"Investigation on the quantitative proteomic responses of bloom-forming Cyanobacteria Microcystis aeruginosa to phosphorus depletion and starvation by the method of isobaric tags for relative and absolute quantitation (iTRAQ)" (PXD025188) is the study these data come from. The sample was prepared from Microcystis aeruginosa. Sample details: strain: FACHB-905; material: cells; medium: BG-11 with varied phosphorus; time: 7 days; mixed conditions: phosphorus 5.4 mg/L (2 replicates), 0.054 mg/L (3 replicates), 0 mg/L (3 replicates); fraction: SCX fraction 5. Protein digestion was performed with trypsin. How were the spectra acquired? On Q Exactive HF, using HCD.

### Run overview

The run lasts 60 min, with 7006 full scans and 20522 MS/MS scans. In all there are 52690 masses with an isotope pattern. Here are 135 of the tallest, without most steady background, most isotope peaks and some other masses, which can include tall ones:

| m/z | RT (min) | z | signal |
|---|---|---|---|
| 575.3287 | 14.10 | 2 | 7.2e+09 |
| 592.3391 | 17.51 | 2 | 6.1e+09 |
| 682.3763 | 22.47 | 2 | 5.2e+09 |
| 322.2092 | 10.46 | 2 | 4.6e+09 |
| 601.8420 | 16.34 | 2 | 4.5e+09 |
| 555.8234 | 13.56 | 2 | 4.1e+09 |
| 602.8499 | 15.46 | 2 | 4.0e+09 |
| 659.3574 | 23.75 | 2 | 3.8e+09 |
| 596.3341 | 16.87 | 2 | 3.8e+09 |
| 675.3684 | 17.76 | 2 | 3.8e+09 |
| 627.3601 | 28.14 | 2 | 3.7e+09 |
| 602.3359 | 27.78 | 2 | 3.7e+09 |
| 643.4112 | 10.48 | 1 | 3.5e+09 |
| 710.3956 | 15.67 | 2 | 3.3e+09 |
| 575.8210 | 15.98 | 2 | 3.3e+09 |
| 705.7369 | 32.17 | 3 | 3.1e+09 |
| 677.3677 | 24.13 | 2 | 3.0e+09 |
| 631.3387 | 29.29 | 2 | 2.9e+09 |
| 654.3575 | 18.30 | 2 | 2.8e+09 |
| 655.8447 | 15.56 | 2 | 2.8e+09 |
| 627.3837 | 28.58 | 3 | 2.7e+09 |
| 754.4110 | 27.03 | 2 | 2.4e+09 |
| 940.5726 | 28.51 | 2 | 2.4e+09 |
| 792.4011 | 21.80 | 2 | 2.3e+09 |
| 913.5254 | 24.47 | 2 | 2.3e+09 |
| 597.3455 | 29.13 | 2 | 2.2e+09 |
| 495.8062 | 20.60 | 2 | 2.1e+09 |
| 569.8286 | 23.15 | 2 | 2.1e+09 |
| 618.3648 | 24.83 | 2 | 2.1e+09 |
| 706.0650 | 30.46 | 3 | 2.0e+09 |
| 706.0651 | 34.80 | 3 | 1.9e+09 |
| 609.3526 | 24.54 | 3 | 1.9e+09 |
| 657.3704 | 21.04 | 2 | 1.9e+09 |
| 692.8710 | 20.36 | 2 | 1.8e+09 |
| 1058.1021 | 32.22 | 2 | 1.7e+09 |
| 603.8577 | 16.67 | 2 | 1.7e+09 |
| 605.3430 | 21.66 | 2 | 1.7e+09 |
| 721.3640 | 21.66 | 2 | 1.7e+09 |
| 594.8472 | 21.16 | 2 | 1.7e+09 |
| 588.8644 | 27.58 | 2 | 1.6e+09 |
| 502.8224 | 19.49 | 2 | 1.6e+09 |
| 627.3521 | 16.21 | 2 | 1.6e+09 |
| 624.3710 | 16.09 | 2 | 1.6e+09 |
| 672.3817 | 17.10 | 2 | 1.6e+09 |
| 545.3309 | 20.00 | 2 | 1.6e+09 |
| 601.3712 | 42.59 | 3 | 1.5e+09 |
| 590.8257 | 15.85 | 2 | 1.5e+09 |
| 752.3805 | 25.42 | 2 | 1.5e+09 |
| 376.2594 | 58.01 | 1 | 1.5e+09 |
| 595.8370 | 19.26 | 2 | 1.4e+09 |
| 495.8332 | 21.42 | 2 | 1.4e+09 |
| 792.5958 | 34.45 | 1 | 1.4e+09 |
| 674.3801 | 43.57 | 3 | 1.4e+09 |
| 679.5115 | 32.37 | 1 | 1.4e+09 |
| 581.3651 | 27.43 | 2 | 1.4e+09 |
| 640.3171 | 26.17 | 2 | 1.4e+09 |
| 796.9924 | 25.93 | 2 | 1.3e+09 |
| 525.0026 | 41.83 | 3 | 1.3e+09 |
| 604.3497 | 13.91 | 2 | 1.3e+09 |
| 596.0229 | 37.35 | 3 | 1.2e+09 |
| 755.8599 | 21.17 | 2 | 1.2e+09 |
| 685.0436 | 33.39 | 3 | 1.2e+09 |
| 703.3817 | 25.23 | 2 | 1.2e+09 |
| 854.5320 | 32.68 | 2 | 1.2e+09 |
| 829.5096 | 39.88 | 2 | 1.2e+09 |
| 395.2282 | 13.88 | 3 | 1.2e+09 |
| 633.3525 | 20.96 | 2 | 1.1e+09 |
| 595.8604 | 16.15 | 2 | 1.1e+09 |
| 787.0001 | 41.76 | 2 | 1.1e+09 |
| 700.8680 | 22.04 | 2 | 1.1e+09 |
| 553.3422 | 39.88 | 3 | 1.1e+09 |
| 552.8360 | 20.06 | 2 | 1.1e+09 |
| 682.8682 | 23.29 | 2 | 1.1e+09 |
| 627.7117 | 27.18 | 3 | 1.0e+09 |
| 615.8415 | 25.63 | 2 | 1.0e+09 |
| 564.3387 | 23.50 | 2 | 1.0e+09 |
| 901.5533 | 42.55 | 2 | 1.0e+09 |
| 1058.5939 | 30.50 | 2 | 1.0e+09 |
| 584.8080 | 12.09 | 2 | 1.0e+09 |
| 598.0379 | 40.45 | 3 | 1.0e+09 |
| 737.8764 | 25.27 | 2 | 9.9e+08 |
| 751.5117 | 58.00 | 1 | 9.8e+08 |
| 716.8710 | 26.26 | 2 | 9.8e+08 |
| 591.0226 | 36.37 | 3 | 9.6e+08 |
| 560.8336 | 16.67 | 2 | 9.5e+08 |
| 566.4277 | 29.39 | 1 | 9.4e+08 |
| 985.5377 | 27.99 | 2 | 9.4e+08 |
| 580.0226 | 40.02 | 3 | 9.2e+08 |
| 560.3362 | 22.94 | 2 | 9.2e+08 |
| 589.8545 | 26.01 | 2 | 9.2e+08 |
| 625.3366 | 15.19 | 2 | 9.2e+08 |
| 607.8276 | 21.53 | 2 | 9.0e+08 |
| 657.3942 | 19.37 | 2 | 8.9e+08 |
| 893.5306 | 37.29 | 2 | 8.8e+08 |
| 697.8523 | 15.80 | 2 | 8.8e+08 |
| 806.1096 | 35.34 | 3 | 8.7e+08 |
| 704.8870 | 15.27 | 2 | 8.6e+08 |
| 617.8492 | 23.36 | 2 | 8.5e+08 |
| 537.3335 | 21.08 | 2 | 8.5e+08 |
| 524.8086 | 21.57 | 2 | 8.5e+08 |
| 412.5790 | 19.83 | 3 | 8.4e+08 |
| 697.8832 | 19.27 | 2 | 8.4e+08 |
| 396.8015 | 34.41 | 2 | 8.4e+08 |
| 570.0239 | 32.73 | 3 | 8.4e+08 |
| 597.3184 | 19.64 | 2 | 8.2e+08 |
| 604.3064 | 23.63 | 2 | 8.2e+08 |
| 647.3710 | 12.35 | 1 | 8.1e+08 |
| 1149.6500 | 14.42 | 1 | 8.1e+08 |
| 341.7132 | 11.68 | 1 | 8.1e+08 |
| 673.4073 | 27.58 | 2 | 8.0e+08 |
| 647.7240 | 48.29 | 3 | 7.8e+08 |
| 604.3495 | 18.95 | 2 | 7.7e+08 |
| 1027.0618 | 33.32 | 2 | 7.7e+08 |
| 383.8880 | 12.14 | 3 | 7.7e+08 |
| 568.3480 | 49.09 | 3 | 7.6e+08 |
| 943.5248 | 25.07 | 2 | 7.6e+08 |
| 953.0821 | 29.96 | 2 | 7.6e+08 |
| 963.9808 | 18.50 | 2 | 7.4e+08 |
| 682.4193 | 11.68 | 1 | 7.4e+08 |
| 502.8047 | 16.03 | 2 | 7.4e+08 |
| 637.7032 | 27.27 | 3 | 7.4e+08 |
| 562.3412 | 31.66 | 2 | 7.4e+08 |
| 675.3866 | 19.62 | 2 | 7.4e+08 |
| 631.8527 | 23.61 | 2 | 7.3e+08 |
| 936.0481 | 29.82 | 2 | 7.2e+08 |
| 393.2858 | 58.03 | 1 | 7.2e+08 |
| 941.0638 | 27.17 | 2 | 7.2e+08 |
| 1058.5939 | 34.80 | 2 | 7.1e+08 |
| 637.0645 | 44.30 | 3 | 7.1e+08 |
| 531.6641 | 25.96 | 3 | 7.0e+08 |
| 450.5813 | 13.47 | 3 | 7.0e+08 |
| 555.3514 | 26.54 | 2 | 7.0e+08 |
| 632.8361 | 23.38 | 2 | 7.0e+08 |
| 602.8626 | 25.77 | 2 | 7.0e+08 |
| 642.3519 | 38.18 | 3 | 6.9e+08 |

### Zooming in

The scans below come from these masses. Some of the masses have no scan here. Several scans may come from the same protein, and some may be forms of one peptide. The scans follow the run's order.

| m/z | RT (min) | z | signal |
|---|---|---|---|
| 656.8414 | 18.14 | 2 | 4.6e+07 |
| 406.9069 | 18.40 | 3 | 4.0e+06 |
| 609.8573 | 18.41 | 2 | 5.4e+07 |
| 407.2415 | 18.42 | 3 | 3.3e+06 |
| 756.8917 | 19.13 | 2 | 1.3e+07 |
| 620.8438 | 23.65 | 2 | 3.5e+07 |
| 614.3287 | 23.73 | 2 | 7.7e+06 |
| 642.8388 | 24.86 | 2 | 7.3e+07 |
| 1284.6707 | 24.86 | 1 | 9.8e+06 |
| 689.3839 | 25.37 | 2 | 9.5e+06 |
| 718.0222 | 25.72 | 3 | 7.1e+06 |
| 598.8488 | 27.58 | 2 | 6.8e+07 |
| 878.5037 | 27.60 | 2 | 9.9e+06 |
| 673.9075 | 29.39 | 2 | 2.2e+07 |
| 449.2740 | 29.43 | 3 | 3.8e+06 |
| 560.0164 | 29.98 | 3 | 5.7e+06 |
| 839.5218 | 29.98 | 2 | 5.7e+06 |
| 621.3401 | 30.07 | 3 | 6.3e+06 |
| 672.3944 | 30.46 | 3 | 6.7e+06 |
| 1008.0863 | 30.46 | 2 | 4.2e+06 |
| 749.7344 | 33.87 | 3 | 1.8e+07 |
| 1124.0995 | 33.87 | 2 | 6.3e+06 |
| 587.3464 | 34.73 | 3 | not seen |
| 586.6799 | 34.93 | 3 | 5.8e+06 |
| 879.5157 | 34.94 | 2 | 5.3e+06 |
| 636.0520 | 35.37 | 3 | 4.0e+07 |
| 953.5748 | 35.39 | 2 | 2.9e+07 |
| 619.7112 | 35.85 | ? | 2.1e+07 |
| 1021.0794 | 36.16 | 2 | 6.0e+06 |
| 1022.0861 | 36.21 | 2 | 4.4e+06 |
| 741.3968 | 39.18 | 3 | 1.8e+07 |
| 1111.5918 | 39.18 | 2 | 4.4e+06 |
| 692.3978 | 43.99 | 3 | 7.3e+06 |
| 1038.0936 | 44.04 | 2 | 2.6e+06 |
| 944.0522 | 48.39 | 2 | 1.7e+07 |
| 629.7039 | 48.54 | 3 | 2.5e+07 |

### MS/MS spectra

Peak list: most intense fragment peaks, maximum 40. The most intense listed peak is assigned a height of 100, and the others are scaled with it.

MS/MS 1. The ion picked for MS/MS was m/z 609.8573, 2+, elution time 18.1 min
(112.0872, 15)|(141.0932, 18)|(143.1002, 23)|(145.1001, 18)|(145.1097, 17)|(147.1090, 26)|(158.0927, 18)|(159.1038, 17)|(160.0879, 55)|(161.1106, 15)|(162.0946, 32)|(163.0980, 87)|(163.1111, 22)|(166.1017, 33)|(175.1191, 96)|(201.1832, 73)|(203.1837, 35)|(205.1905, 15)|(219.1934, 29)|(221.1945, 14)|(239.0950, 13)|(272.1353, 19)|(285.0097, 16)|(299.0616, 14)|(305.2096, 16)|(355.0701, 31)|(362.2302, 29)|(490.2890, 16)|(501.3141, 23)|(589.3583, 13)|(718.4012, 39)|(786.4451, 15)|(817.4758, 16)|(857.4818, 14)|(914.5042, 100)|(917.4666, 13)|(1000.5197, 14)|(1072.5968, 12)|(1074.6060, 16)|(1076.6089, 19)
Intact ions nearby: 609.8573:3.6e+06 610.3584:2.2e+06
Assignments: y1 +R (175.1191), y4 +VIN (501.3141), y7 +GVE (786.4451), y8 +A (857.4818), b1 +(itraq8)-G (362.2302), b3 +AG (490.2890), b4 +V (589.3583), b5 +E (718.4012), b6 +V (817.4758), y1-NH3 (158.0927), y2-NH3 (272.1353), R-NH3 immonium (112.0872), cleaved tag (305.2096)
Assignment: (itraq8)-GAGVEVINR (prob. 0.99)
From: Zinc-ribbon domain-containing protein (MAE_54080, B0JGG4)

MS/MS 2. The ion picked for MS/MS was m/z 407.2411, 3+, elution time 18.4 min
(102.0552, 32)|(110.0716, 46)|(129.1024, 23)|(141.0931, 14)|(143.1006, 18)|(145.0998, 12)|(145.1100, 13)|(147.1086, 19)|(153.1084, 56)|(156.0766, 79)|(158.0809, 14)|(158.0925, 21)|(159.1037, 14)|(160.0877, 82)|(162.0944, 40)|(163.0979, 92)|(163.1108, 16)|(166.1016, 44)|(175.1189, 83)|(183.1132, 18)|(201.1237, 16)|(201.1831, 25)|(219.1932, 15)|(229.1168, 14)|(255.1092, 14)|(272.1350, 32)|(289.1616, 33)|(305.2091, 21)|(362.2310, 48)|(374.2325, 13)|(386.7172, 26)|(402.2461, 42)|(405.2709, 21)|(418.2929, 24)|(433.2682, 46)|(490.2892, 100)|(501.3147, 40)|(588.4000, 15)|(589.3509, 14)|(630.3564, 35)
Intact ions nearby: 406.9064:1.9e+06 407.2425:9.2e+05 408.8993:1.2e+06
Assignments: y1 +R (175.1189), y2 +N (289.1616), y3 +I (402.2461), y4 +V (501.3147), y5 +E (630.3564), b1 +(itraq8)-G (362.2310), b2 +A (433.2682), b3 +G (490.2892), y1-NH3 (158.0925), y2-NH3 (272.1350), a2 (405.2709), E immonium (102.0552)
Assignment: (itraq8)-GAGVEVINR selected as M+1 (prob. 0.99)
From: Zinc-ribbon domain-containing protein (MAE_54080, B0JGG4)

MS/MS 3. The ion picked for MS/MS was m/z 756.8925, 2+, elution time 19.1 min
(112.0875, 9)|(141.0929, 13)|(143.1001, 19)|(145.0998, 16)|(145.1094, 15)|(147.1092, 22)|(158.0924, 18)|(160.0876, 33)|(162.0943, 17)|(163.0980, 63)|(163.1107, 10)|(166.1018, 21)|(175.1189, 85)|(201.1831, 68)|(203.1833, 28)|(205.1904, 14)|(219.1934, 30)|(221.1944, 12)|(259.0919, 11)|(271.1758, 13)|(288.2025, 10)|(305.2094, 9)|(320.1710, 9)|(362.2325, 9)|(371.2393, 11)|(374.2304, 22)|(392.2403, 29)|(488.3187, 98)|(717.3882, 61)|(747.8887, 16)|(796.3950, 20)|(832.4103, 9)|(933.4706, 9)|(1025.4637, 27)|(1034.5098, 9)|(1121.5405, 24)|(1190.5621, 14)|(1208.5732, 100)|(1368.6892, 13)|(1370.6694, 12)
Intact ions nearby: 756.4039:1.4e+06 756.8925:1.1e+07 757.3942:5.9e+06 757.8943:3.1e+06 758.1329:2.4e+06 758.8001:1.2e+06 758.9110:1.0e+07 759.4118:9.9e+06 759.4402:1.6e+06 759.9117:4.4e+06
Assignments: y1 +R (175.1189), y2 +L (288.2025), y4 +LS (488.3187), y6 +ND (717.3882), y7 +D (832.4103), y8 +T (933.4706), y9 +T (1034.5098), y10 +S (1121.5405), b1 +(itraq8)-S (392.2403), b5 (796.3950), b7 +ND (1025.4637), y1-NH3 (158.0924), y2-NH3 (271.1758), p-H2O++ (747.8887), R-NH3 immonium (112.0875), cleaved tag (305.2094)
Assignment: (itraq8)-SSTTDNDLSLR (prob. 0.99)
From: McnB protein (mcnB, B0JJX0)

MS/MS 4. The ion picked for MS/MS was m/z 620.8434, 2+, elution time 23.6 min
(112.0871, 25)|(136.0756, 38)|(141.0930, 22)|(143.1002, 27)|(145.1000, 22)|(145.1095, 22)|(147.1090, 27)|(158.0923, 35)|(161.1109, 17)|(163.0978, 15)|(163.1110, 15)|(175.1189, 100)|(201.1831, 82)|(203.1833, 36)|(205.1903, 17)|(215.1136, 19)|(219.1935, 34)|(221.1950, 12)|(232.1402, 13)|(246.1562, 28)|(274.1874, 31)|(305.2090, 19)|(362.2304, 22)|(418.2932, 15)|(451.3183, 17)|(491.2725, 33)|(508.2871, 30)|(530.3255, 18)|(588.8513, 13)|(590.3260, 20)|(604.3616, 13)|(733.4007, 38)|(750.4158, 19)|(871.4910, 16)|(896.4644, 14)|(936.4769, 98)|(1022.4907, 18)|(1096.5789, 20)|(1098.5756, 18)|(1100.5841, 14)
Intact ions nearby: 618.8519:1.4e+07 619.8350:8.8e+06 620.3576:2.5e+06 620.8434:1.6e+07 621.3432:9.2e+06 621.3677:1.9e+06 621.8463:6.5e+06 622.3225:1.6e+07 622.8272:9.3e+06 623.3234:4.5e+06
Assignments: y1 +R (175.1189), y2 +G (232.1402), y4 +YL (508.2871), y6 +LE (750.4158), b1 +(itraq8)-G (362.2304), b2 +E (491.2725), b3 +L (604.3616), b4 +E (733.4007), b5 +Y (896.4644), y1-NH3 (158.0923), y2-NH3 (215.1136), R-NH3 immonium (112.0871), Y immonium (136.0756)
Assignment: (itraq8)-GELEYLGR (prob. 0.99)
From: McnB protein (mcnB, B0JJX0)

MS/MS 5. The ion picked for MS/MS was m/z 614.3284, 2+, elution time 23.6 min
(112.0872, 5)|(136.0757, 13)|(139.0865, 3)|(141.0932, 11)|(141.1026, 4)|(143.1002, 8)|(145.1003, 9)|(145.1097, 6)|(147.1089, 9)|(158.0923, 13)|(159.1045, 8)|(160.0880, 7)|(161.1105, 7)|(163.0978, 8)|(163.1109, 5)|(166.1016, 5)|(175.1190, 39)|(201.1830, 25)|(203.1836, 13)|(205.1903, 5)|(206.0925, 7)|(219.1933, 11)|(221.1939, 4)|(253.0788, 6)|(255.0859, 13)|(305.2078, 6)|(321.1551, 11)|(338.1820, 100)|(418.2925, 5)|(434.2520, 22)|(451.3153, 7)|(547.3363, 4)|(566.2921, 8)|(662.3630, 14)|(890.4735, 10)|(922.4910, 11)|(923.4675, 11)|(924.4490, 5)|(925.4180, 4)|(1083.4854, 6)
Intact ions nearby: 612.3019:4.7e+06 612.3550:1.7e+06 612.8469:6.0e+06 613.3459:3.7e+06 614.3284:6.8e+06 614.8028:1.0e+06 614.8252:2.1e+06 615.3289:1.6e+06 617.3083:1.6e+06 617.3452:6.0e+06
Assignments: y1 +R (175.1190), y2 +Y (338.1820), y4 +LD (566.2921), b1 +(itraq8)-E (434.2520), b2 +I (547.3363), b3 +D (662.3630), b5 +LD (890.4735), y1-NH3 (158.0923), y2-NH3 (321.1551), R-NH3 immonium (112.0872), Y immonium (136.0757)
Assignment: (itraq8)-EIDLDYR (prob. 0.98)
From: Uncharacterized protein (MAE_18780, B0JWM0)

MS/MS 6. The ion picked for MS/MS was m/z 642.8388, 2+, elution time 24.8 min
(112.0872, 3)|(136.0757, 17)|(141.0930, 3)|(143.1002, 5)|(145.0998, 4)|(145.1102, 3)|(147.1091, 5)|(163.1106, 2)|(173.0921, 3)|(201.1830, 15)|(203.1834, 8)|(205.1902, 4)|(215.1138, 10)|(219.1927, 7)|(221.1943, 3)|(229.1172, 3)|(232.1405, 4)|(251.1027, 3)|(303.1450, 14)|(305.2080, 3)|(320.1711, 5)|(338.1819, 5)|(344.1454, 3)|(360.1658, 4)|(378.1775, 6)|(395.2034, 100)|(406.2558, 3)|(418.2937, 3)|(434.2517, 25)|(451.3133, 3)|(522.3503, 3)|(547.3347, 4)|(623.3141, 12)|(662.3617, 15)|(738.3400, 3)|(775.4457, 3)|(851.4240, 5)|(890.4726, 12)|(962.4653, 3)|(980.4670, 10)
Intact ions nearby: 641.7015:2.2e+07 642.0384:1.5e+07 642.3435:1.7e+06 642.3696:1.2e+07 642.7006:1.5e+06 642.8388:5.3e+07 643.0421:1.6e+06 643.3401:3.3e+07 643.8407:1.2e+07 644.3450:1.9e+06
Compared with scan 5, the neutral mass is about 57.02 Da heavier. The peaks in common include scan 5's b1, b2, b3 and b5. Shifted by that mass: scan 5's y1 to 232.1405 (y2 here), y2 to 395.2034 (y3 here), y4 to 623.3141 (y5 here).
Assignments: y2 +RG (232.1405), y3 +Y (395.2034), y5 +LD (623.3141), y6 +D (738.3400), y7 +I (851.4240), b1 +(itraq8)-E (434.2517), b2 +I (547.3347), b3 +D (662.3617), b4 +L (775.4457), b5 +D (890.4726), y2-NH3 (215.1138), y3-NH3 (378.1775), a1 (406.2558), ID internal (229.1172), YR internal (320.1711), DLD internal (344.1454), R-NH3 immonium (112.0872), Y immonium (136.0757)
Assignment: (itraq8)-EIDLDYRG (prob. 0.99)
From: Uncharacterized protein (MAE_18780, B0JWM0)

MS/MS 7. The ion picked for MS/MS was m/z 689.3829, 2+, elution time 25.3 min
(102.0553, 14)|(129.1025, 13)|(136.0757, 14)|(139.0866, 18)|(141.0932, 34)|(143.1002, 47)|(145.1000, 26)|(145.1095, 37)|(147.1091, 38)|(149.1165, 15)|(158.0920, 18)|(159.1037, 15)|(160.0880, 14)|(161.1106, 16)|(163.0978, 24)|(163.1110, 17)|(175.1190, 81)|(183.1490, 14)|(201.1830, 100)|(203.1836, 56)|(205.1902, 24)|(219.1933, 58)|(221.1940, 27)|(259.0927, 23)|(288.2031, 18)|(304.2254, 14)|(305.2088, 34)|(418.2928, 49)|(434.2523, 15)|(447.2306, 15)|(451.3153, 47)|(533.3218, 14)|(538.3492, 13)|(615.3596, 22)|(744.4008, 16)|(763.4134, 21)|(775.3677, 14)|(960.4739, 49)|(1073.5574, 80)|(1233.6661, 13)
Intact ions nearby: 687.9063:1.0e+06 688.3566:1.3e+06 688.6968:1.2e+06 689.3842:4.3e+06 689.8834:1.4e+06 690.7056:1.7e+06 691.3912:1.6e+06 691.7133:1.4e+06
Assignments: y1 +R (175.1190), y2 +L (288.2031), y5 +VNN (615.3596), y6 +E (744.4008), y8 +SE (960.4739), b1 +(itraq8)-L (418.2928), b4 +SEE (763.4134), y1-NH3 (158.0920), E immonium (102.0553)
Assignment: (itraq8)-LSEEVNNLR (prob. 0.99)
From: Lipoprotein leucine-zipper domain-containing protein (MAE_61340, B0JKA2)

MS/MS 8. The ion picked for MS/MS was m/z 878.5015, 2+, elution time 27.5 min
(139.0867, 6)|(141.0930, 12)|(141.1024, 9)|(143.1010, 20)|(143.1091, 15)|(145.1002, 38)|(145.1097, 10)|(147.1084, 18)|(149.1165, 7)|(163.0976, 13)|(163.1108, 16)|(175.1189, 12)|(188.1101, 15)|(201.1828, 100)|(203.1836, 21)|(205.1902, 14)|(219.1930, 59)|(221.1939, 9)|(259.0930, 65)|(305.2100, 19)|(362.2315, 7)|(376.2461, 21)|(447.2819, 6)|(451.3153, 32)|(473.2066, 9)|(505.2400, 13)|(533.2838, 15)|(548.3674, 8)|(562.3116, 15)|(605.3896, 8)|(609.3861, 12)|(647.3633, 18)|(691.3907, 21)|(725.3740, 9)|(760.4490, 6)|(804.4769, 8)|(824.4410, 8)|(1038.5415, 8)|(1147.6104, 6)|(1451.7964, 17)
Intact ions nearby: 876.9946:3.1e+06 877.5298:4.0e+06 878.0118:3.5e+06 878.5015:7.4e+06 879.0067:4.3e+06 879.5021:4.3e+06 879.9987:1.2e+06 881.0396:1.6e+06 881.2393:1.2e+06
Assignments: y1 +K(itraq8) (451.3153), y2 +P (548.3674), y3 +G (605.3896), b1 +(itraq8)-A (376.2461), b2 +A (447.2819), b3 +D (562.3116), b4 +Y (725.3740), b5 +V (824.4410), b7 +VD (1038.5415), cleaved tag (305.2100)
Assignment: (itraq8)-AADYVVDIGPK(itraq8) (prob. 0.90)
From: UvrABC system protein A (uvrA, B0JMD4)

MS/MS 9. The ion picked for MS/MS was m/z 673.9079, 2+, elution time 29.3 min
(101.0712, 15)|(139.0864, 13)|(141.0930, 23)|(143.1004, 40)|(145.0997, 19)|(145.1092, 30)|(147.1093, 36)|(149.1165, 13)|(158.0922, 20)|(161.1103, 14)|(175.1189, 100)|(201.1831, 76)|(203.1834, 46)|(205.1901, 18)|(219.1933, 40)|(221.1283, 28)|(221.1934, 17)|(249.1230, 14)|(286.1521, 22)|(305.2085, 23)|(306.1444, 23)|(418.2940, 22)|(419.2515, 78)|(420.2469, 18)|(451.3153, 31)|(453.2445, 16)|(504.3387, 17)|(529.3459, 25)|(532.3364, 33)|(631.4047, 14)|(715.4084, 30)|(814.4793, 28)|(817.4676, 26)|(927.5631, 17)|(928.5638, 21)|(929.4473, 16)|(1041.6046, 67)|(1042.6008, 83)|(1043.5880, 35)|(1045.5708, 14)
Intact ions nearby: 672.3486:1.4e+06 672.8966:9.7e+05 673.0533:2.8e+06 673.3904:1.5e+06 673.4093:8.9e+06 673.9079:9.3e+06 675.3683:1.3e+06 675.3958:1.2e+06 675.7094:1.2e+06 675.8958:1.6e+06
Assignments: y1 +R (175.1189), y4 +IIQ (529.3459), y6 +GE (715.4084), y7 +V (814.4793), y8 +L (927.5631), b1 +(itraq8)-N (419.2515), b2 +L (532.3364), b3 +V (631.4047), b5 +GE (817.4676), y1-NH3 (158.0922), y2-NH3 (286.1521), a2 (504.3387), Q immonium (101.0712), y8 13C (928.5638)
Assignment: (itraq8)-NLVGEIIQR selected as M+1 (prob. 0.99)
From: Nucleoside diphosphate kinase (ndk, B0JHT4)

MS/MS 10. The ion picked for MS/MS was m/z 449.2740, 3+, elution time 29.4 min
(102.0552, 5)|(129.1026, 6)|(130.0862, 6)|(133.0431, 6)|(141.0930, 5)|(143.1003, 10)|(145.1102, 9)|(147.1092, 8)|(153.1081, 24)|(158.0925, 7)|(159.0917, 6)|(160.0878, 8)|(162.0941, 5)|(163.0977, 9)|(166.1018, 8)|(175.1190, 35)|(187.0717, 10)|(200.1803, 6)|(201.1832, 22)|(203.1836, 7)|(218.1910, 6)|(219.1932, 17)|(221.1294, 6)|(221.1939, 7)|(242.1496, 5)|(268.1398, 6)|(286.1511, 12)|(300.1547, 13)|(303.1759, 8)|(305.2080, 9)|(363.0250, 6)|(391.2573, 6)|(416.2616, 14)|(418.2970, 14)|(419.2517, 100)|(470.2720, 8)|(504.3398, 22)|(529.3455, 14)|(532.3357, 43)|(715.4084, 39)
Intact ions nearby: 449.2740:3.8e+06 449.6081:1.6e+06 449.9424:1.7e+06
Assignments: y1 +R (175.1190), y2 +Q (303.1759), y3 +I (416.2616), y4 +I (529.3455), y6 +GE (715.4084), b1 +(itraq8)-N (419.2517), b2 +L (532.3357), y1-NH3 (158.0925), y2-NH3 (286.1511), a1 (391.2573), a2 (504.3398), GE internal (187.0717), IQ internal (242.1496), GEI internal (300.1547), E immonium (102.0552)
Assignment: (itraq8)-NLVGEIIQR (prob. 0.99)
From: Nucleoside diphosphate kinase (ndk, B0JHT4)

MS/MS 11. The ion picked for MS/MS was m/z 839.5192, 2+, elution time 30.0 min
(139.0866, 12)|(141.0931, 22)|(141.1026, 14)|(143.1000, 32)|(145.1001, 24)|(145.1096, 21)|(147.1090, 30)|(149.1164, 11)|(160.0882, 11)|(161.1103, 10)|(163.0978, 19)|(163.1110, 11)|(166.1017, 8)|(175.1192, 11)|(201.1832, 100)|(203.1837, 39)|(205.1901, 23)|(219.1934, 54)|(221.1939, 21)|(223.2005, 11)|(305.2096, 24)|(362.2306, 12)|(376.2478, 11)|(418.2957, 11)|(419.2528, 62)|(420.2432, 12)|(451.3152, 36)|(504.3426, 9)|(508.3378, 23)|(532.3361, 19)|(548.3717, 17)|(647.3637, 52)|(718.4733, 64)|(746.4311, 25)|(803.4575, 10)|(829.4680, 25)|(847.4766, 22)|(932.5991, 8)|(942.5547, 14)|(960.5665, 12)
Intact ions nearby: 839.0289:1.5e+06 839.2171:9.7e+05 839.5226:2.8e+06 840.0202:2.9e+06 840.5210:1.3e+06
Assignments: y1 +K(itraq8) (451.3152), y2 +G (508.3378), y4 +PL (718.4733), y6 +TI (932.5991), b1 +(itraq8)-N (419.2528), b2 +I (532.3361), b3 +D (647.3637), b4 +V (746.4311), b5 +T (847.4766), b6 +I (960.5665), b5-H2O (829.4680), b6-H2O (942.5547), a2 (504.3426), cleaved tag (305.2096)
Assignment: (itraq8)-NIDVTIPLGK(itraq8) (prob. 0.99)
From: UvrABC system protein A (uvrA, B0JMD4)

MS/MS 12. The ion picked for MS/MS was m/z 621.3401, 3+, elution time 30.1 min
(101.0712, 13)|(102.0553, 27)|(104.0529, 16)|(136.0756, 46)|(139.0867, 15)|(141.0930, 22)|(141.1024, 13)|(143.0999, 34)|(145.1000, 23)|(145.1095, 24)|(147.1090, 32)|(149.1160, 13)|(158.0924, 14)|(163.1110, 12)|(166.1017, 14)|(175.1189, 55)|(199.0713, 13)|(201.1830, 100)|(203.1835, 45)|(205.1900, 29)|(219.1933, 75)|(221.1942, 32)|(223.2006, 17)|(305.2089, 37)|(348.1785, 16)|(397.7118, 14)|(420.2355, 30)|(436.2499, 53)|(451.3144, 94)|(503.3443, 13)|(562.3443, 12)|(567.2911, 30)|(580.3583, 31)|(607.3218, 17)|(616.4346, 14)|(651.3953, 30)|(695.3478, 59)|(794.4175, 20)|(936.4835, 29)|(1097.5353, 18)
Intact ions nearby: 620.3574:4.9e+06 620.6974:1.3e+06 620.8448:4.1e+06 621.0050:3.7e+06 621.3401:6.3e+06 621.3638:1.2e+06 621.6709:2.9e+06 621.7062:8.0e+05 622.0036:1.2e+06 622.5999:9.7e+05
Assignments: y1 +K(itraq8) (451.3144), y2 +E (580.3583), y3 +A (651.3953), b1 +(itraq8)-M (436.2499), b2 +M (567.2911), b3 +Q (695.3478), b4 +V (794.4175), y2-H2O (562.3443), Q immonium (101.0712), E immonium (102.0553), M immonium (104.0529), cleaved tag (305.2089)
Assignment: (itraq8)-MMQVSSELAEK(itraq8) selected as M+1 (prob. 0.99)
From: Nucleoside diphosphate kinase (ndk, B0JHT4)

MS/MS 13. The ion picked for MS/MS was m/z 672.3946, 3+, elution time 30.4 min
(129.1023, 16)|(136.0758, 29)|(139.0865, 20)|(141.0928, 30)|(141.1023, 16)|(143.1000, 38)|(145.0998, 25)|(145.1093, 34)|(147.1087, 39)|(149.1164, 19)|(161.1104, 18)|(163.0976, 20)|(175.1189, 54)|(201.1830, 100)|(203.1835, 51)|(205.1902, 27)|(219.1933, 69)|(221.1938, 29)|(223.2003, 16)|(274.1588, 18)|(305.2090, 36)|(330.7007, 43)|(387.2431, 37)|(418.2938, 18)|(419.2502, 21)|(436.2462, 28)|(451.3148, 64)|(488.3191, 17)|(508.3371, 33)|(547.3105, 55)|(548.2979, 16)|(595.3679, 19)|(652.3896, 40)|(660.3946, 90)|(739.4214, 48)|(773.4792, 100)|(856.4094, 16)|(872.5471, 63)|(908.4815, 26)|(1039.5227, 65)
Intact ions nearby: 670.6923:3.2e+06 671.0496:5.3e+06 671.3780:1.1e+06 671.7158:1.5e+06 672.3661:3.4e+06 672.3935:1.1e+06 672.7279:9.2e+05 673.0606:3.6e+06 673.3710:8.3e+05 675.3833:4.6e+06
Assignments: y1 +K(itraq8) (451.3148), y2 +G (508.3371), y3 +S (595.3679), y4 +G (652.3896), y5 +S (739.4214), b1 +(itraq8)-N (419.2502), b2 +Q (547.3105), b3 +L (660.3946), b4 +I (773.4792), b5 +V (872.5471), cleaved tag (305.2090)
Assignment: (itraq8)-NQLIVFTGVSGSGK(itraq8) (prob. 0.99)
From: UvrABC system protein A (uvrA, B0JMD4)

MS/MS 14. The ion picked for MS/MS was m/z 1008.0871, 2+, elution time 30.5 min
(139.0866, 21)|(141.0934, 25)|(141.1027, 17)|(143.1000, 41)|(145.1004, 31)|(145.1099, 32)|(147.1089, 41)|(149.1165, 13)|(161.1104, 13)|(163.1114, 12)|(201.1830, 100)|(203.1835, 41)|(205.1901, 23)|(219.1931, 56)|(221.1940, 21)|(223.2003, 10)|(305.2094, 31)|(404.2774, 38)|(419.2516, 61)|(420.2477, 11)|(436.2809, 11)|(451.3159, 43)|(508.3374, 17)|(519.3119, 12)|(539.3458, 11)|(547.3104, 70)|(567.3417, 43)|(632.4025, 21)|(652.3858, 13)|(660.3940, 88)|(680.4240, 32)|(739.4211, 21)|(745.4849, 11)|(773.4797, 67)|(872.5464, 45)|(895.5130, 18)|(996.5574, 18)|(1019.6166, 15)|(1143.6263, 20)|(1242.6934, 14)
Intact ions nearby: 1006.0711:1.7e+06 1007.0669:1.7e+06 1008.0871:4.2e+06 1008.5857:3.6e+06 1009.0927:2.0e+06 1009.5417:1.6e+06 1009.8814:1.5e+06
Same neutral mass as scan 13, at another charge and at about the same time. Shared peaks include scan 13's b2, b3, b4, b5, y1, y2, y4 and y5.
Assignments: y1 +K(itraq8) (451.3159), y2 +G (508.3374), y4 +GS (652.3858), y5 +S (739.4211), y7 +GV (895.5130), y8 +T (996.5574), y9 +F (1143.6263), y10 +V (1242.6934), b1 +(itraq8)-N (419.2516), b2 +Q (547.3104), b3 +L (660.3940), b4 +I (773.4797), b5 +V (872.5464), b6 +F (1019.6166), a2 (519.3119), a3 (632.4025), a4 (745.4849), cleaved tag (305.2094)
Assignment: (itraq8)-NQLIVFTGVSGSGK(itraq8) (prob. 0.99)
From: UvrABC system protein A (uvrA, B0JMD4)

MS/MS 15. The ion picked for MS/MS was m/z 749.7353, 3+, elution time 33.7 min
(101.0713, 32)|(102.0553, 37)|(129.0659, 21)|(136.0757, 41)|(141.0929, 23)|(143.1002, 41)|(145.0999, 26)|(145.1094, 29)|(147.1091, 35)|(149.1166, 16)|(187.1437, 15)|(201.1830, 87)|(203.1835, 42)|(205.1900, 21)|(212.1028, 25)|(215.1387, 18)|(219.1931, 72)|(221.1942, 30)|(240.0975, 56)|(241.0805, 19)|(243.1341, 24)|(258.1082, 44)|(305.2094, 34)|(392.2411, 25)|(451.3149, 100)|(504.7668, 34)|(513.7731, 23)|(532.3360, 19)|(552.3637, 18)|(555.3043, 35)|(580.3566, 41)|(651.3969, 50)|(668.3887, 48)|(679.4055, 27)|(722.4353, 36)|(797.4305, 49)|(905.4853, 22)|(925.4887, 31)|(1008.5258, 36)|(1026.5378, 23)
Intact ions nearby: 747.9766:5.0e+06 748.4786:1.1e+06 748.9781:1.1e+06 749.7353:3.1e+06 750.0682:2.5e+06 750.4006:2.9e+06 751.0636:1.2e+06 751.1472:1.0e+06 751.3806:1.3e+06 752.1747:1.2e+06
Assignments: y1 +K(itraq8) (451.3149), y2 +E (580.3566), y3 +A (651.3969), y4 +A (722.4353), b1 +(itraq8)-S (392.2411), b2 +Y (555.3043), b3 +L (668.3887), b4 +E (797.4305), b5 +Q (925.4887), b6 +T (1026.5378), b6-H2O (1008.5258), Q immonium (101.0713), E immonium (102.0553), Y immonium (136.0757), cleaved tag (305.2094)
Assignment: (itraq8)-SYLEQTLEQEAAEK(itraq8) (prob. 0.99)
From: Dynamin N-terminal domain-containing protein (MAE_23950, B0JH65)

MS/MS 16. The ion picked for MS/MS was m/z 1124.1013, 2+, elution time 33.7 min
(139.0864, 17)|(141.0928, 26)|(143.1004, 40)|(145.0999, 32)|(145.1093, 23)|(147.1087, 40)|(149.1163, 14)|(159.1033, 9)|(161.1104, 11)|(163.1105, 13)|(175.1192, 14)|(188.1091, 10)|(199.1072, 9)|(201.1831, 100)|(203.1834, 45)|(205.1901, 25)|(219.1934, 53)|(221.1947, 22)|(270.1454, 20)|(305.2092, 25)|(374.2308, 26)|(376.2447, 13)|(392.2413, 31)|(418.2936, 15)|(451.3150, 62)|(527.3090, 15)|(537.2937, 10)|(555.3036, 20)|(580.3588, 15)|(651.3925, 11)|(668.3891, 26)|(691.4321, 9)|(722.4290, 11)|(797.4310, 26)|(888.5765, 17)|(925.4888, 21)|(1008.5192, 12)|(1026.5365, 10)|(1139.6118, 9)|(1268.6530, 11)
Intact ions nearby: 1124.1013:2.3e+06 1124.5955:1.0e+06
The same neutral mass as scan 15, at another charge and at about the same time. The peaks in common include that scan's b3, b4, b5, b6, y1, y2, y3 and y4.
Assignments: y1 +K(itraq8) (451.3150), y2 +E (580.3588), y3 +A (651.3925), y4 +A (722.4290), b1 +(itraq8)-S (392.2413), b2 +Y (555.3036), b3 +L (668.3891), b4 +E (797.4310), b5 +Q (925.4888), b6 +T (1026.5365), b7 +L (1139.6118), b8 +E (1268.6530), b2-H2O (537.2937), b6-H2O (1008.5192), a2 (527.3090), cleaved tag (305.2092)
Assignment: (itraq8)-SYLEQTLEQEAAEK(itraq8) (prob. 0.99)
From: Dynamin N-terminal domain-containing protein (MAE_23950, B0JH65)

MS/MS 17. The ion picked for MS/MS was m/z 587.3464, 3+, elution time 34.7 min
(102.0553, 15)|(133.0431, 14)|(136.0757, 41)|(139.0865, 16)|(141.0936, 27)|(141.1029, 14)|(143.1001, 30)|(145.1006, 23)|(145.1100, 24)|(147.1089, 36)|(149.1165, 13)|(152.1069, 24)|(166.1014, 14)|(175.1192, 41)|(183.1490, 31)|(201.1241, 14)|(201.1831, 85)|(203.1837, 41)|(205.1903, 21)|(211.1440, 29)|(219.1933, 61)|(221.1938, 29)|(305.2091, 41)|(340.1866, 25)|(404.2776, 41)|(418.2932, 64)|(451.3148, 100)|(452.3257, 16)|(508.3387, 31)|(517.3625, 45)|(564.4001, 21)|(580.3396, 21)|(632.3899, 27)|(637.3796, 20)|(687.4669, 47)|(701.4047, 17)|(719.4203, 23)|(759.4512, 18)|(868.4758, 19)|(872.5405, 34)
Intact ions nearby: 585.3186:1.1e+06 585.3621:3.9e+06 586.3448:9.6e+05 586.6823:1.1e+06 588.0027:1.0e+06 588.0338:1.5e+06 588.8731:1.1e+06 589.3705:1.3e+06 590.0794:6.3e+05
Assignments: y1 +K(itraq8) (451.3148), y2 +L (564.4001), b1 +(itraq8)-L (418.2932), b2 +V (517.3625), b3 +D (632.3899), b4 +S (719.4203), b4-H2O (701.4047), C(cam) immonium (133.0431), cleaved tag (305.2091)
Assignment: (itraq8)-LVDSLTTC(cam)LK(itraq8) selected as M+2 (prob. 0.99)
From: UvrABC system protein A (uvrA, B0JMD4)

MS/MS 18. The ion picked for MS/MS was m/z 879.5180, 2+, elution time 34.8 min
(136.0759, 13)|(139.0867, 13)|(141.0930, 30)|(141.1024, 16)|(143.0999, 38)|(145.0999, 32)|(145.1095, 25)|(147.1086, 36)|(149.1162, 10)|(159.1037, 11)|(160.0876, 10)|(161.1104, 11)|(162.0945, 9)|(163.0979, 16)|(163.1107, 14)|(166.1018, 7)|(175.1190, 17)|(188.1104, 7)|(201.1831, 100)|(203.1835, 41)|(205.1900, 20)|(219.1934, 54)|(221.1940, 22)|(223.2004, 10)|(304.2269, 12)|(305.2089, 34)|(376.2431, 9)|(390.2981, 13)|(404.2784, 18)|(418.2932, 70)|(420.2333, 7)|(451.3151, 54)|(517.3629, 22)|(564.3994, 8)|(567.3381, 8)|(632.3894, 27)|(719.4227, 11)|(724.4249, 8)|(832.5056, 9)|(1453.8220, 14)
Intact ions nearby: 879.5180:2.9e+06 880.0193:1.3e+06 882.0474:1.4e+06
Assignments: y1 +K(itraq8) (451.3151), y2 +L (564.3994), y3 +C(cam) (724.4249), b1 +(itraq8)-L (418.2932), b2 +V (517.3629), b3 +D (632.3894), b4 +S (719.4227), b5 +L (832.5056), a1 (390.2981), cleaved tag (305.2089)
Assignment: (itraq8)-LVDSLTTC(cam)LK(itraq8) (prob. 0.99)
From: UvrABC system protein A (uvrA, B0JMD4)

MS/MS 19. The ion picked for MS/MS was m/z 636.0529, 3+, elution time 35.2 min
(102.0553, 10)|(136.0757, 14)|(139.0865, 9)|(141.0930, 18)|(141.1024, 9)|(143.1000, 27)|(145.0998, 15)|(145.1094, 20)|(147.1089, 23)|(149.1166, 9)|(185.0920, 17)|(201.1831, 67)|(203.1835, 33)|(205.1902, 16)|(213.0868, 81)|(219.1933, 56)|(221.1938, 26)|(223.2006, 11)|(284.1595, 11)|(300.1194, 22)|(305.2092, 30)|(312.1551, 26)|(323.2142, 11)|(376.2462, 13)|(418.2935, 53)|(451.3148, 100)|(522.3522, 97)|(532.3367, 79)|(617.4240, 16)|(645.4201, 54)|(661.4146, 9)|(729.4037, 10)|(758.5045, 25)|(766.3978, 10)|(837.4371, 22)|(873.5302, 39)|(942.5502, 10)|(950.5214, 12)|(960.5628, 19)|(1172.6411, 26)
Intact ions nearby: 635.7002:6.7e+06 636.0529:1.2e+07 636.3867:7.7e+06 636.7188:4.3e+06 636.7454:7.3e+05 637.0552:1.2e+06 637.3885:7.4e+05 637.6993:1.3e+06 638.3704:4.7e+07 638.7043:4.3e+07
Assignments: y1 +K(itraq8) (451.3148), y2 +A (522.3522), b1 +(itraq8)-I (418.2935), b2 +N (532.3367), b3 +I (645.4201), b4 +L (758.5045), b5 +D (873.5302), b6 +S (960.5628), b8 +PD (1172.6411), b6-H2O (942.5502), a3 (617.4240), SP internal (185.0920), PD internal (213.0868), DSP internal (300.1194), PDV internal (312.1551), cleaved tag (305.2092)
Assignment: (itraq8)-INILDSPDVIAK(itraq8) (prob. 0.99)
From: Tryptophan--tRNA ligase (trpS, B0JHA1)
Probably mixed in: (itraq8)-AFNEAIIIYDK(itraq8) [z=3] - y3 (729.4037), b4 (766.3978), b5 (837.4371), b6 (950.5214)

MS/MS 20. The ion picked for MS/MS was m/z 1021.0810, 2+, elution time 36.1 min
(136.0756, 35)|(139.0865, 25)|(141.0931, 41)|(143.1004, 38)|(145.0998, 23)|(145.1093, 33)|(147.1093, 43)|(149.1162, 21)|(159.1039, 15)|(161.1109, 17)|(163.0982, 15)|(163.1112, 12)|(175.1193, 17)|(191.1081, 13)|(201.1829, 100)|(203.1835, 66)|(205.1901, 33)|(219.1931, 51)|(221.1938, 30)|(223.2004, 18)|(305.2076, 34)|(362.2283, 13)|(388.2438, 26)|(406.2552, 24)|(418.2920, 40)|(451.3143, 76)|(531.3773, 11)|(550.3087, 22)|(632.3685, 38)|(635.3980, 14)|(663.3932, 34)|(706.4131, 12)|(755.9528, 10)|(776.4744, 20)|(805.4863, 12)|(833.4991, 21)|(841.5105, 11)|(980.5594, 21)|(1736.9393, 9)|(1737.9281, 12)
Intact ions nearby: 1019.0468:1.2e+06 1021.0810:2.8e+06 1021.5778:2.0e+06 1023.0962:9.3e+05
Assignments: y1 +K(itraq8) (451.3143), y4 +YQV (841.5105), b1 +(itraq8)-T (406.2552), b3 +SG (550.3087), b4 +L (663.3932), b5 +L (776.4744), b6 +G (833.4991), b7 +F (980.5594), a4 (635.3980), Y immonium (136.0756), cleaved tag (305.2076)
Assignment: (itraq8)-TSGLLGFYGYQVK(itraq8) (prob. 0.99)
From: Dynamin N-terminal domain-containing protein (MAE_23950, B0JH65)

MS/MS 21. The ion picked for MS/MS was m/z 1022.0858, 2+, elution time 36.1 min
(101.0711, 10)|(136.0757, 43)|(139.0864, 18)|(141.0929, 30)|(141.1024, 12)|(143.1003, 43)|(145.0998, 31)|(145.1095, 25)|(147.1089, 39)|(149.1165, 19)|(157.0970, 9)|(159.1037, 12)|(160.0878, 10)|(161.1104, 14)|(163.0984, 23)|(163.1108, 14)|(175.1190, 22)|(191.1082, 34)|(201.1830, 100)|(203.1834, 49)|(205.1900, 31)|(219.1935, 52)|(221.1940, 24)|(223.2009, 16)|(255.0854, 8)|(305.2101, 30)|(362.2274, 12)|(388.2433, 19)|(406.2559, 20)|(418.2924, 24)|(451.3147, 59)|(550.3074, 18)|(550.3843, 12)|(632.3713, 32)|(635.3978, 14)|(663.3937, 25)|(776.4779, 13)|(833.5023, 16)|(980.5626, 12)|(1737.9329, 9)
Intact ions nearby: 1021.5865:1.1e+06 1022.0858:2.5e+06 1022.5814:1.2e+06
Assignments: y1 +K(itraq8) (451.3147), y2 +V (550.3843), b1 +(itraq8)-T (406.2559), b3 +SG (550.3074), b4 +L (663.3937), b5 +L (776.4779), b6 +G (833.5023), b7 +F (980.5626), a4 (635.3978), Q immonium (101.0711), Y immonium (136.0757), cleaved tag (305.2101)
Assignment: (itraq8)-TSGLLGFYGYQVK(itraq8) selected as M+2 (prob. 0.99)
From: Dynamin N-terminal domain-containing protein (MAE_23950, B0JH65)

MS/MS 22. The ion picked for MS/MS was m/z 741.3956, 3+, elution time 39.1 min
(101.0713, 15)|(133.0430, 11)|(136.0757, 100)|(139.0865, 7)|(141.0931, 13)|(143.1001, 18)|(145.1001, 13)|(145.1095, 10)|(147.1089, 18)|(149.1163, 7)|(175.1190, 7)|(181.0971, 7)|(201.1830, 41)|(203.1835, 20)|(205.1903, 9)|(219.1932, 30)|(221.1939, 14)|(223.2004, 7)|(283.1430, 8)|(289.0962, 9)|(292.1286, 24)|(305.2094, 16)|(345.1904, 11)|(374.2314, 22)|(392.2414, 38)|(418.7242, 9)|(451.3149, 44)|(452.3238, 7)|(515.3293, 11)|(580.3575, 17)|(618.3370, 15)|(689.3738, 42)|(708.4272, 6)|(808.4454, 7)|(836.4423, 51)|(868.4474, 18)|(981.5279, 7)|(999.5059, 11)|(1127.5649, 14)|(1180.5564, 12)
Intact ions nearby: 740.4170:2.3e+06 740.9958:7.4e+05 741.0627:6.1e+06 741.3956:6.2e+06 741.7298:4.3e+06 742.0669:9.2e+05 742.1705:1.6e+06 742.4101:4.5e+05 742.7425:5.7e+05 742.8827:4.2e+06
Assignments: y1 +K(itraq8) (451.3149), y2 +E (580.3575), y4 +C(cam)Q (868.4474), y5 +L (981.5279), b1 +(itraq8)-S (392.2414), b3 +PE (618.3370), b4 +A (689.3738), b5 +F (836.4423), b6 +Y (999.5059), b7 +Q (1127.5649), a5 (808.4454), C(cam)Q internal (289.0962), YQ internal (292.1286), Q immonium (101.0713), C(cam) immonium (133.0430), Y immonium (136.0757), cleaved tag (305.2094)
Assignment: (itraq8)-SPEAFYQLLC(cam)QEK(itraq8) selected as M+1 (prob. 0.99)
From: McnB protein (mcnB, B0JJX0)

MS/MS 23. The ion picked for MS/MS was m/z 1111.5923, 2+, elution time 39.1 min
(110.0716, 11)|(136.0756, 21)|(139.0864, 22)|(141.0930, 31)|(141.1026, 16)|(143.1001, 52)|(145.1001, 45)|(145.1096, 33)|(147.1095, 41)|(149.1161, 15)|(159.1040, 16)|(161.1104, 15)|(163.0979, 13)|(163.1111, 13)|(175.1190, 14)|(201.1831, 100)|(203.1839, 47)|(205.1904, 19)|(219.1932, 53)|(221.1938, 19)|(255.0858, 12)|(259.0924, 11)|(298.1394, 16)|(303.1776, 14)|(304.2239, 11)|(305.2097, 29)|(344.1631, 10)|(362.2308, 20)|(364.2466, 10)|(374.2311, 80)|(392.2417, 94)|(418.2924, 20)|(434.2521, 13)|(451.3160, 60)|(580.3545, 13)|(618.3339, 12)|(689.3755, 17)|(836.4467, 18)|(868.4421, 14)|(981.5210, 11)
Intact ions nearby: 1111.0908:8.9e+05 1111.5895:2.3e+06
Assignments: y1 +K(itraq8) (451.3160), y2 +E (580.3545), y4 +C(cam)Q (868.4421), y5 +L (981.5210), b1 +(itraq8)-S (392.2417), b3 +PE (618.3339), b4 +A (689.3755), b5 +F (836.4467), a1 (364.2466), PEA internal (298.1394), Y immonium (136.0756), cleaved tag (305.2097)
Assignment: (itraq8)-SPEAFYQLLC(cam)QEK(itraq8) selected as M+1 (prob. 0.99)
From: McnB protein (mcnB, B0JJX0)

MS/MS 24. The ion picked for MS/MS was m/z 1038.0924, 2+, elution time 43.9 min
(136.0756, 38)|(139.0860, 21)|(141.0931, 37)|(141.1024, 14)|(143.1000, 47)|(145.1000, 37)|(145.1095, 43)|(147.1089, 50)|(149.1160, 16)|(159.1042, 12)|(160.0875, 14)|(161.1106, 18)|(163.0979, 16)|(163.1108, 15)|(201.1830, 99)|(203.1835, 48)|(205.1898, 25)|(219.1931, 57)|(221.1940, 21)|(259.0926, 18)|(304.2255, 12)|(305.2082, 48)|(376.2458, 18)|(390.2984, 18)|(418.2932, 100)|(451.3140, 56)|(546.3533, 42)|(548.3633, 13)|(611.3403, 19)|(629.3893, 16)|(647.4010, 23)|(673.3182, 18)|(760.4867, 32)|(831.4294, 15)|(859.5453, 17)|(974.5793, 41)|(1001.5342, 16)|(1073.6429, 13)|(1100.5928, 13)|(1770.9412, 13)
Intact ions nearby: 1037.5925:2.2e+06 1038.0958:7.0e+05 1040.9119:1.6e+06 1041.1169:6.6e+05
Assignments: y1 +K(itraq8) (451.3140), y2 +C(cam) (611.3403), y4 +GY (831.4294), y6 +GL (1001.5342), y7 +V (1100.5928), b1 +(itraq8)-L (418.2932), b2 +Q (546.3533), b3 +T (647.4010), b4 +L (760.4867), b5 +V (859.5453), b6 +D (974.5793), b7 +V (1073.6429), b3-H2O (629.3893), a1 (390.2984), Y immonium (136.0756), cleaved tag (305.2082)
Assignment: (itraq8)-LQTLVDVGLGYC(cam)K(itraq8) selected as M+1 (prob. 0.99)
From: UvrABC system protein A (uvrA, B0JMD4)

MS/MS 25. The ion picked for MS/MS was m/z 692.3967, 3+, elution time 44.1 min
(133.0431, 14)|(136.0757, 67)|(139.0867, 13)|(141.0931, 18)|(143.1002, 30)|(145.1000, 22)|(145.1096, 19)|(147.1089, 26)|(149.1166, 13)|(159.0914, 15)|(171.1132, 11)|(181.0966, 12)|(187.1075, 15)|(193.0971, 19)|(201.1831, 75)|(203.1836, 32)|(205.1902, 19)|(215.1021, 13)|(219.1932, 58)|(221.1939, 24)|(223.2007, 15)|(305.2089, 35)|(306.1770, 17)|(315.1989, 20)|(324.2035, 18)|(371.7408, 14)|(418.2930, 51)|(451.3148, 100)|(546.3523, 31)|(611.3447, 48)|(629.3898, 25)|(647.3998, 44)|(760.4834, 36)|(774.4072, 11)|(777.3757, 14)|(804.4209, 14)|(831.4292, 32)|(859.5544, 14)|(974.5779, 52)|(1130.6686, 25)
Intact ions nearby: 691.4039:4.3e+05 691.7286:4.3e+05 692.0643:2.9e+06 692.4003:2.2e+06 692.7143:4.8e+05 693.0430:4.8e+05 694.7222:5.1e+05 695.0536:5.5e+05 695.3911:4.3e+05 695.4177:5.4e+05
Assignments: y1 +K(itraq8) (451.3148), y2 +C(cam) (611.3447), y2++ (306.1770), y3 +Y (774.4072), y4 +G (831.4292), b1 +(itraq8)-L (418.2930), b2 +Q (546.3523), b3 +T (647.3998), b4 +L (760.4834), b5 +V (859.5544), b6 +D (974.5779), b8 +VG (1130.6686), b3-H2O (629.3898), GL internal (171.1132), VD-CO internal (187.1075), VD internal (215.1021), C(cam) immonium (133.0431), Y immonium (136.0757), cleaved tag (305.2089)
Assignment: (itraq8)-LQTLVDVGLGYC(cam)K(itraq8) selected as M+1 (prob. 0.99)
From: UvrABC system protein A (uvrA, B0JMD4)

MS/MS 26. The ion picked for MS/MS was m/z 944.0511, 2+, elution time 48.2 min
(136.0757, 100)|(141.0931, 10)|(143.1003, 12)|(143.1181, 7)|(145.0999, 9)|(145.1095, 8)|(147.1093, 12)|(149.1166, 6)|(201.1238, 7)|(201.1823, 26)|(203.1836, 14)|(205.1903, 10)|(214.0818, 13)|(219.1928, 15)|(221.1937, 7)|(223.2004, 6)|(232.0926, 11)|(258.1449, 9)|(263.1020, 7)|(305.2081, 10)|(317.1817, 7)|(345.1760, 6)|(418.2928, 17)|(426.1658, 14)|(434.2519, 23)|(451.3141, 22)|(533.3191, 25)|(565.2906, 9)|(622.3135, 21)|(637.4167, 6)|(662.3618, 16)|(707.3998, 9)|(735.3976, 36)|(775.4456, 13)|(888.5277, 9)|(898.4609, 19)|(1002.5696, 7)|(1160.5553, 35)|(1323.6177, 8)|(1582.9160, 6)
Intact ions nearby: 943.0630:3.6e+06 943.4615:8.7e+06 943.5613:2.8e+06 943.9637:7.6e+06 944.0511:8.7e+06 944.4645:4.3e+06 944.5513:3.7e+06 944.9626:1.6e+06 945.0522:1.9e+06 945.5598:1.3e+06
Assignments: y1 +K(itraq8) (451.3141), y3 +SV (637.4167), b1 +(itraq8)-L (418.2928), b2 +D (533.3191), b3 +E (662.3618), b4 +L (775.4456), b5 +L (888.5277), b6 +N (1002.5696), cleaved tag (305.2081)
Assignment: (itraq8)-LDELLNTFSVK(itraq8) (prob. 0.99)
From: Dynamin N-terminal domain-containing protein (MAE_23950, B0JH65)

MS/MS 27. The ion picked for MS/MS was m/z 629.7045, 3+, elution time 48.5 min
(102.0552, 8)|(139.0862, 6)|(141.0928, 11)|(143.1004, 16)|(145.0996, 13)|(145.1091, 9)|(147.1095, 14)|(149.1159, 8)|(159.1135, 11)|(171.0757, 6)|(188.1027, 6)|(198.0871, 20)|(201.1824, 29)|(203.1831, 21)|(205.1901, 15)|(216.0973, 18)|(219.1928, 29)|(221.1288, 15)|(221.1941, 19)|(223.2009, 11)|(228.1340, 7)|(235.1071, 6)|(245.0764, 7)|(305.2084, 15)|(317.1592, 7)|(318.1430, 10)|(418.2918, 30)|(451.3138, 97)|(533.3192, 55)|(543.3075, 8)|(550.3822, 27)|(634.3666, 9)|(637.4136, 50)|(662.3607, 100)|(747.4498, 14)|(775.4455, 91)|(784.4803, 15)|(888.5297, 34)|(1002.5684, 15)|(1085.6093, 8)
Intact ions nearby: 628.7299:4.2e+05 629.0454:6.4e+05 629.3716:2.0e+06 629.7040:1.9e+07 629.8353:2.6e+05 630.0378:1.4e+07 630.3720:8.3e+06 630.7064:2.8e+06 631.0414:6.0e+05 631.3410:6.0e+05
The same neutral mass as scan 26, at another charge and at about the same time. Shared peaks include that scan's b1, b2, b3, b4, b5, b6, y1 and y3.
Assignments: y1 +K(itraq8) (451.3138), y2 +V (550.3822), y3 +S (637.4136), y4 +F (784.4803), b1 +(itraq8)-L (418.2918), b2 +D (533.3192), b3 +E (662.3607), b4 +L (775.4455), b5 +L (888.5297), b6 +N (1002.5684), b7-H2O (1085.6093), a3 (634.3666), a4 (747.4498), NT-CO internal (188.1027), NT-H2O internal (198.0871), NT internal (216.0973), LN internal (228.1340), FS internal (235.1071), DE internal (245.0764), E immonium (102.0552), cleaved tag (305.2084)
Assignment: (itraq8)-LDELLNTFSVK(itraq8) (prob. 0.99)
From: Dynamin N-terminal domain-containing protein (MAE_23950, B0JH65)

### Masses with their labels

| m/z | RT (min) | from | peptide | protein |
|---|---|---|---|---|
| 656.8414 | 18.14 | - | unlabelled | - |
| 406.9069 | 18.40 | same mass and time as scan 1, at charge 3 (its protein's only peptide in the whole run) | (itraq8)-GAGVEVINR | Zinc-ribbon domain-containing protein (B0JGG4) (rests on one peptide) |
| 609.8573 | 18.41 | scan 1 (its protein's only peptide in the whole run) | (itraq8)-GAGVEVINR | Zinc-ribbon domain-containing protein (B0JGG4) (rests on one peptide) |
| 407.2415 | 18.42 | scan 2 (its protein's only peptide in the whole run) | (itraq8)-GAGVEVINR selected as M+1 | Zinc-ribbon domain-containing protein (B0JGG4) (rests on one peptide) |
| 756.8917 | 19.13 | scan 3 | (itraq8)-SSTTDNDLSLR | mcnB |
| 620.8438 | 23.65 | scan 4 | (itraq8)-GELEYLGR | mcnB |
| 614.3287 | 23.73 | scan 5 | (itraq8)-EIDLDYR | Uncharacterized protein (B0JWM0) |
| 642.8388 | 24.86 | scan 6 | (itraq8)-EIDLDYRG | Uncharacterized protein (B0JWM0) |
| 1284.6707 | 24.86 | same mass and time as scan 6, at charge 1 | (itraq8)-EIDLDYRG | Uncharacterized protein (B0JWM0) |
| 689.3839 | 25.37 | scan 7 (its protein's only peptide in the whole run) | (itraq8)-LSEEVNNLR | Lipoprotein leucine-zipper domain-containing protein (B0JKA2) (rests on one peptide) |
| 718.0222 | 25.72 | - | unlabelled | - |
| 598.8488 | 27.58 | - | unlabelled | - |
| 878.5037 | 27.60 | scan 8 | (itraq8)-AADYVVDIGPK(itraq8) | uvrA |
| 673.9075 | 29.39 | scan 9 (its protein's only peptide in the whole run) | (itraq8)-NLVGEIIQR selected as M+1 | ndk (rests on one peptide) |
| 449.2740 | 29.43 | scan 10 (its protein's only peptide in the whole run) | (itraq8)-NLVGEIIQR | ndk (rests on one peptide) |
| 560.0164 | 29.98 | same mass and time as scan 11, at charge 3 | (itraq8)-NIDVTIPLGK(itraq8) | uvrA |
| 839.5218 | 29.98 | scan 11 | (itraq8)-NIDVTIPLGK(itraq8) | uvrA |
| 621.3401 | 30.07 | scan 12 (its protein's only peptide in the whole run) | (itraq8)-MMQVSSELAEK(itraq8) selected as M+1 | ndk (rests on one peptide) |
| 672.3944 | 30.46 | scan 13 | (itraq8)-NQLIVFTGVSGSGK(itraq8) | uvrA |
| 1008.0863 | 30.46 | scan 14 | (itraq8)-NQLIVFTGVSGSGK(itraq8) | uvrA |
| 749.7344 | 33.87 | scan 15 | (itraq8)-SYLEQTLEQEAAEK(itraq8) | Dynamin N-terminal domain-containing protein (B0JH65) |
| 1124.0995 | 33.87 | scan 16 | (itraq8)-SYLEQTLEQEAAEK(itraq8) | Dynamin N-terminal domain-containing protein (B0JH65) |
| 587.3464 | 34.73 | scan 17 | (itraq8)-LVDSLTTC(cam)LK(itraq8) selected as M+2 | uvrA |
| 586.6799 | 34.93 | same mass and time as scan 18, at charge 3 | (itraq8)-LVDSLTTC(cam)LK(itraq8) | uvrA |
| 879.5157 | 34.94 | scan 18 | (itraq8)-LVDSLTTC(cam)LK(itraq8) | uvrA |
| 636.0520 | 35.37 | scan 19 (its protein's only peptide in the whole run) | (itraq8)-INILDSPDVIAK(itraq8) | trpS (rests on one peptide) |
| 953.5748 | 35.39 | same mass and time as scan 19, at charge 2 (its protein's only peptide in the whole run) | (itraq8)-INILDSPDVIAK(itraq8) | trpS (rests on one peptide) |
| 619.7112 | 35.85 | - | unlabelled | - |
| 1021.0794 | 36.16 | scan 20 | (itraq8)-TSGLLGFYGYQVK(itraq8) | Dynamin N-terminal domain-containing protein (B0JH65) |
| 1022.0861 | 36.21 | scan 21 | (itraq8)-TSGLLGFYGYQVK(itraq8) selected as M+2 | Dynamin N-terminal domain-containing protein (B0JH65) |
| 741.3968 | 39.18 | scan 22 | (itraq8)-SPEAFYQLLC(cam)QEK(itraq8) selected as M+1 | mcnB |
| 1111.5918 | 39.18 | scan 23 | (itraq8)-SPEAFYQLLC(cam)QEK(itraq8) selected as M+1 | mcnB |
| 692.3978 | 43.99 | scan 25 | (itraq8)-LQTLVDVGLGYC(cam)K(itraq8) selected as M+1 | uvrA |
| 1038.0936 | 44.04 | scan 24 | (itraq8)-LQTLVDVGLGYC(cam)K(itraq8) selected as M+1 | uvrA |
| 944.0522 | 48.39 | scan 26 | (itraq8)-LDELLNTFSVK(itraq8) | Dynamin N-terminal domain-containing protein (B0JH65) |
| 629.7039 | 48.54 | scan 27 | (itraq8)-LDELLNTFSVK(itraq8) | Dynamin N-terminal domain-containing protein (B0JH65) |

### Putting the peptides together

- Scans 3, 4, 22 and 23: 3 peptides of McnB protein (mcnB, B0JJX0). These scans cover residues 693-705, 738-748 and 894-901 of its 1105 residues.
- Scans 5 and 6: 2 peptides of Uncharacterized protein (MAE_18780, B0JWM0). These scans cover residues 118-125 of its 125 residues.
- Scans 8, 11, 13, 14, 17, 18, 24 and 25: 5 peptides of UvrABC system protein A (uvrA, B0JMD4). These scans cover residues 27-40, 220-229, 561-571, 632-641 and 816-828 of its 959 residues.
- Scans 9, 10 and 12: 2 peptides of Nucleoside diphosphate kinase (ndk, B0JHT4). These scans cover residues 16-24 and 37-47 of its 149 residues.
- Scans 15, 16, 20, 21, 26 and 27: 3 peptides of Dynamin N-terminal domain-containing protein (MAE_23950, B0JH65). These scans cover residues 327-339, 532-542 and 736-749 of its 808 residues.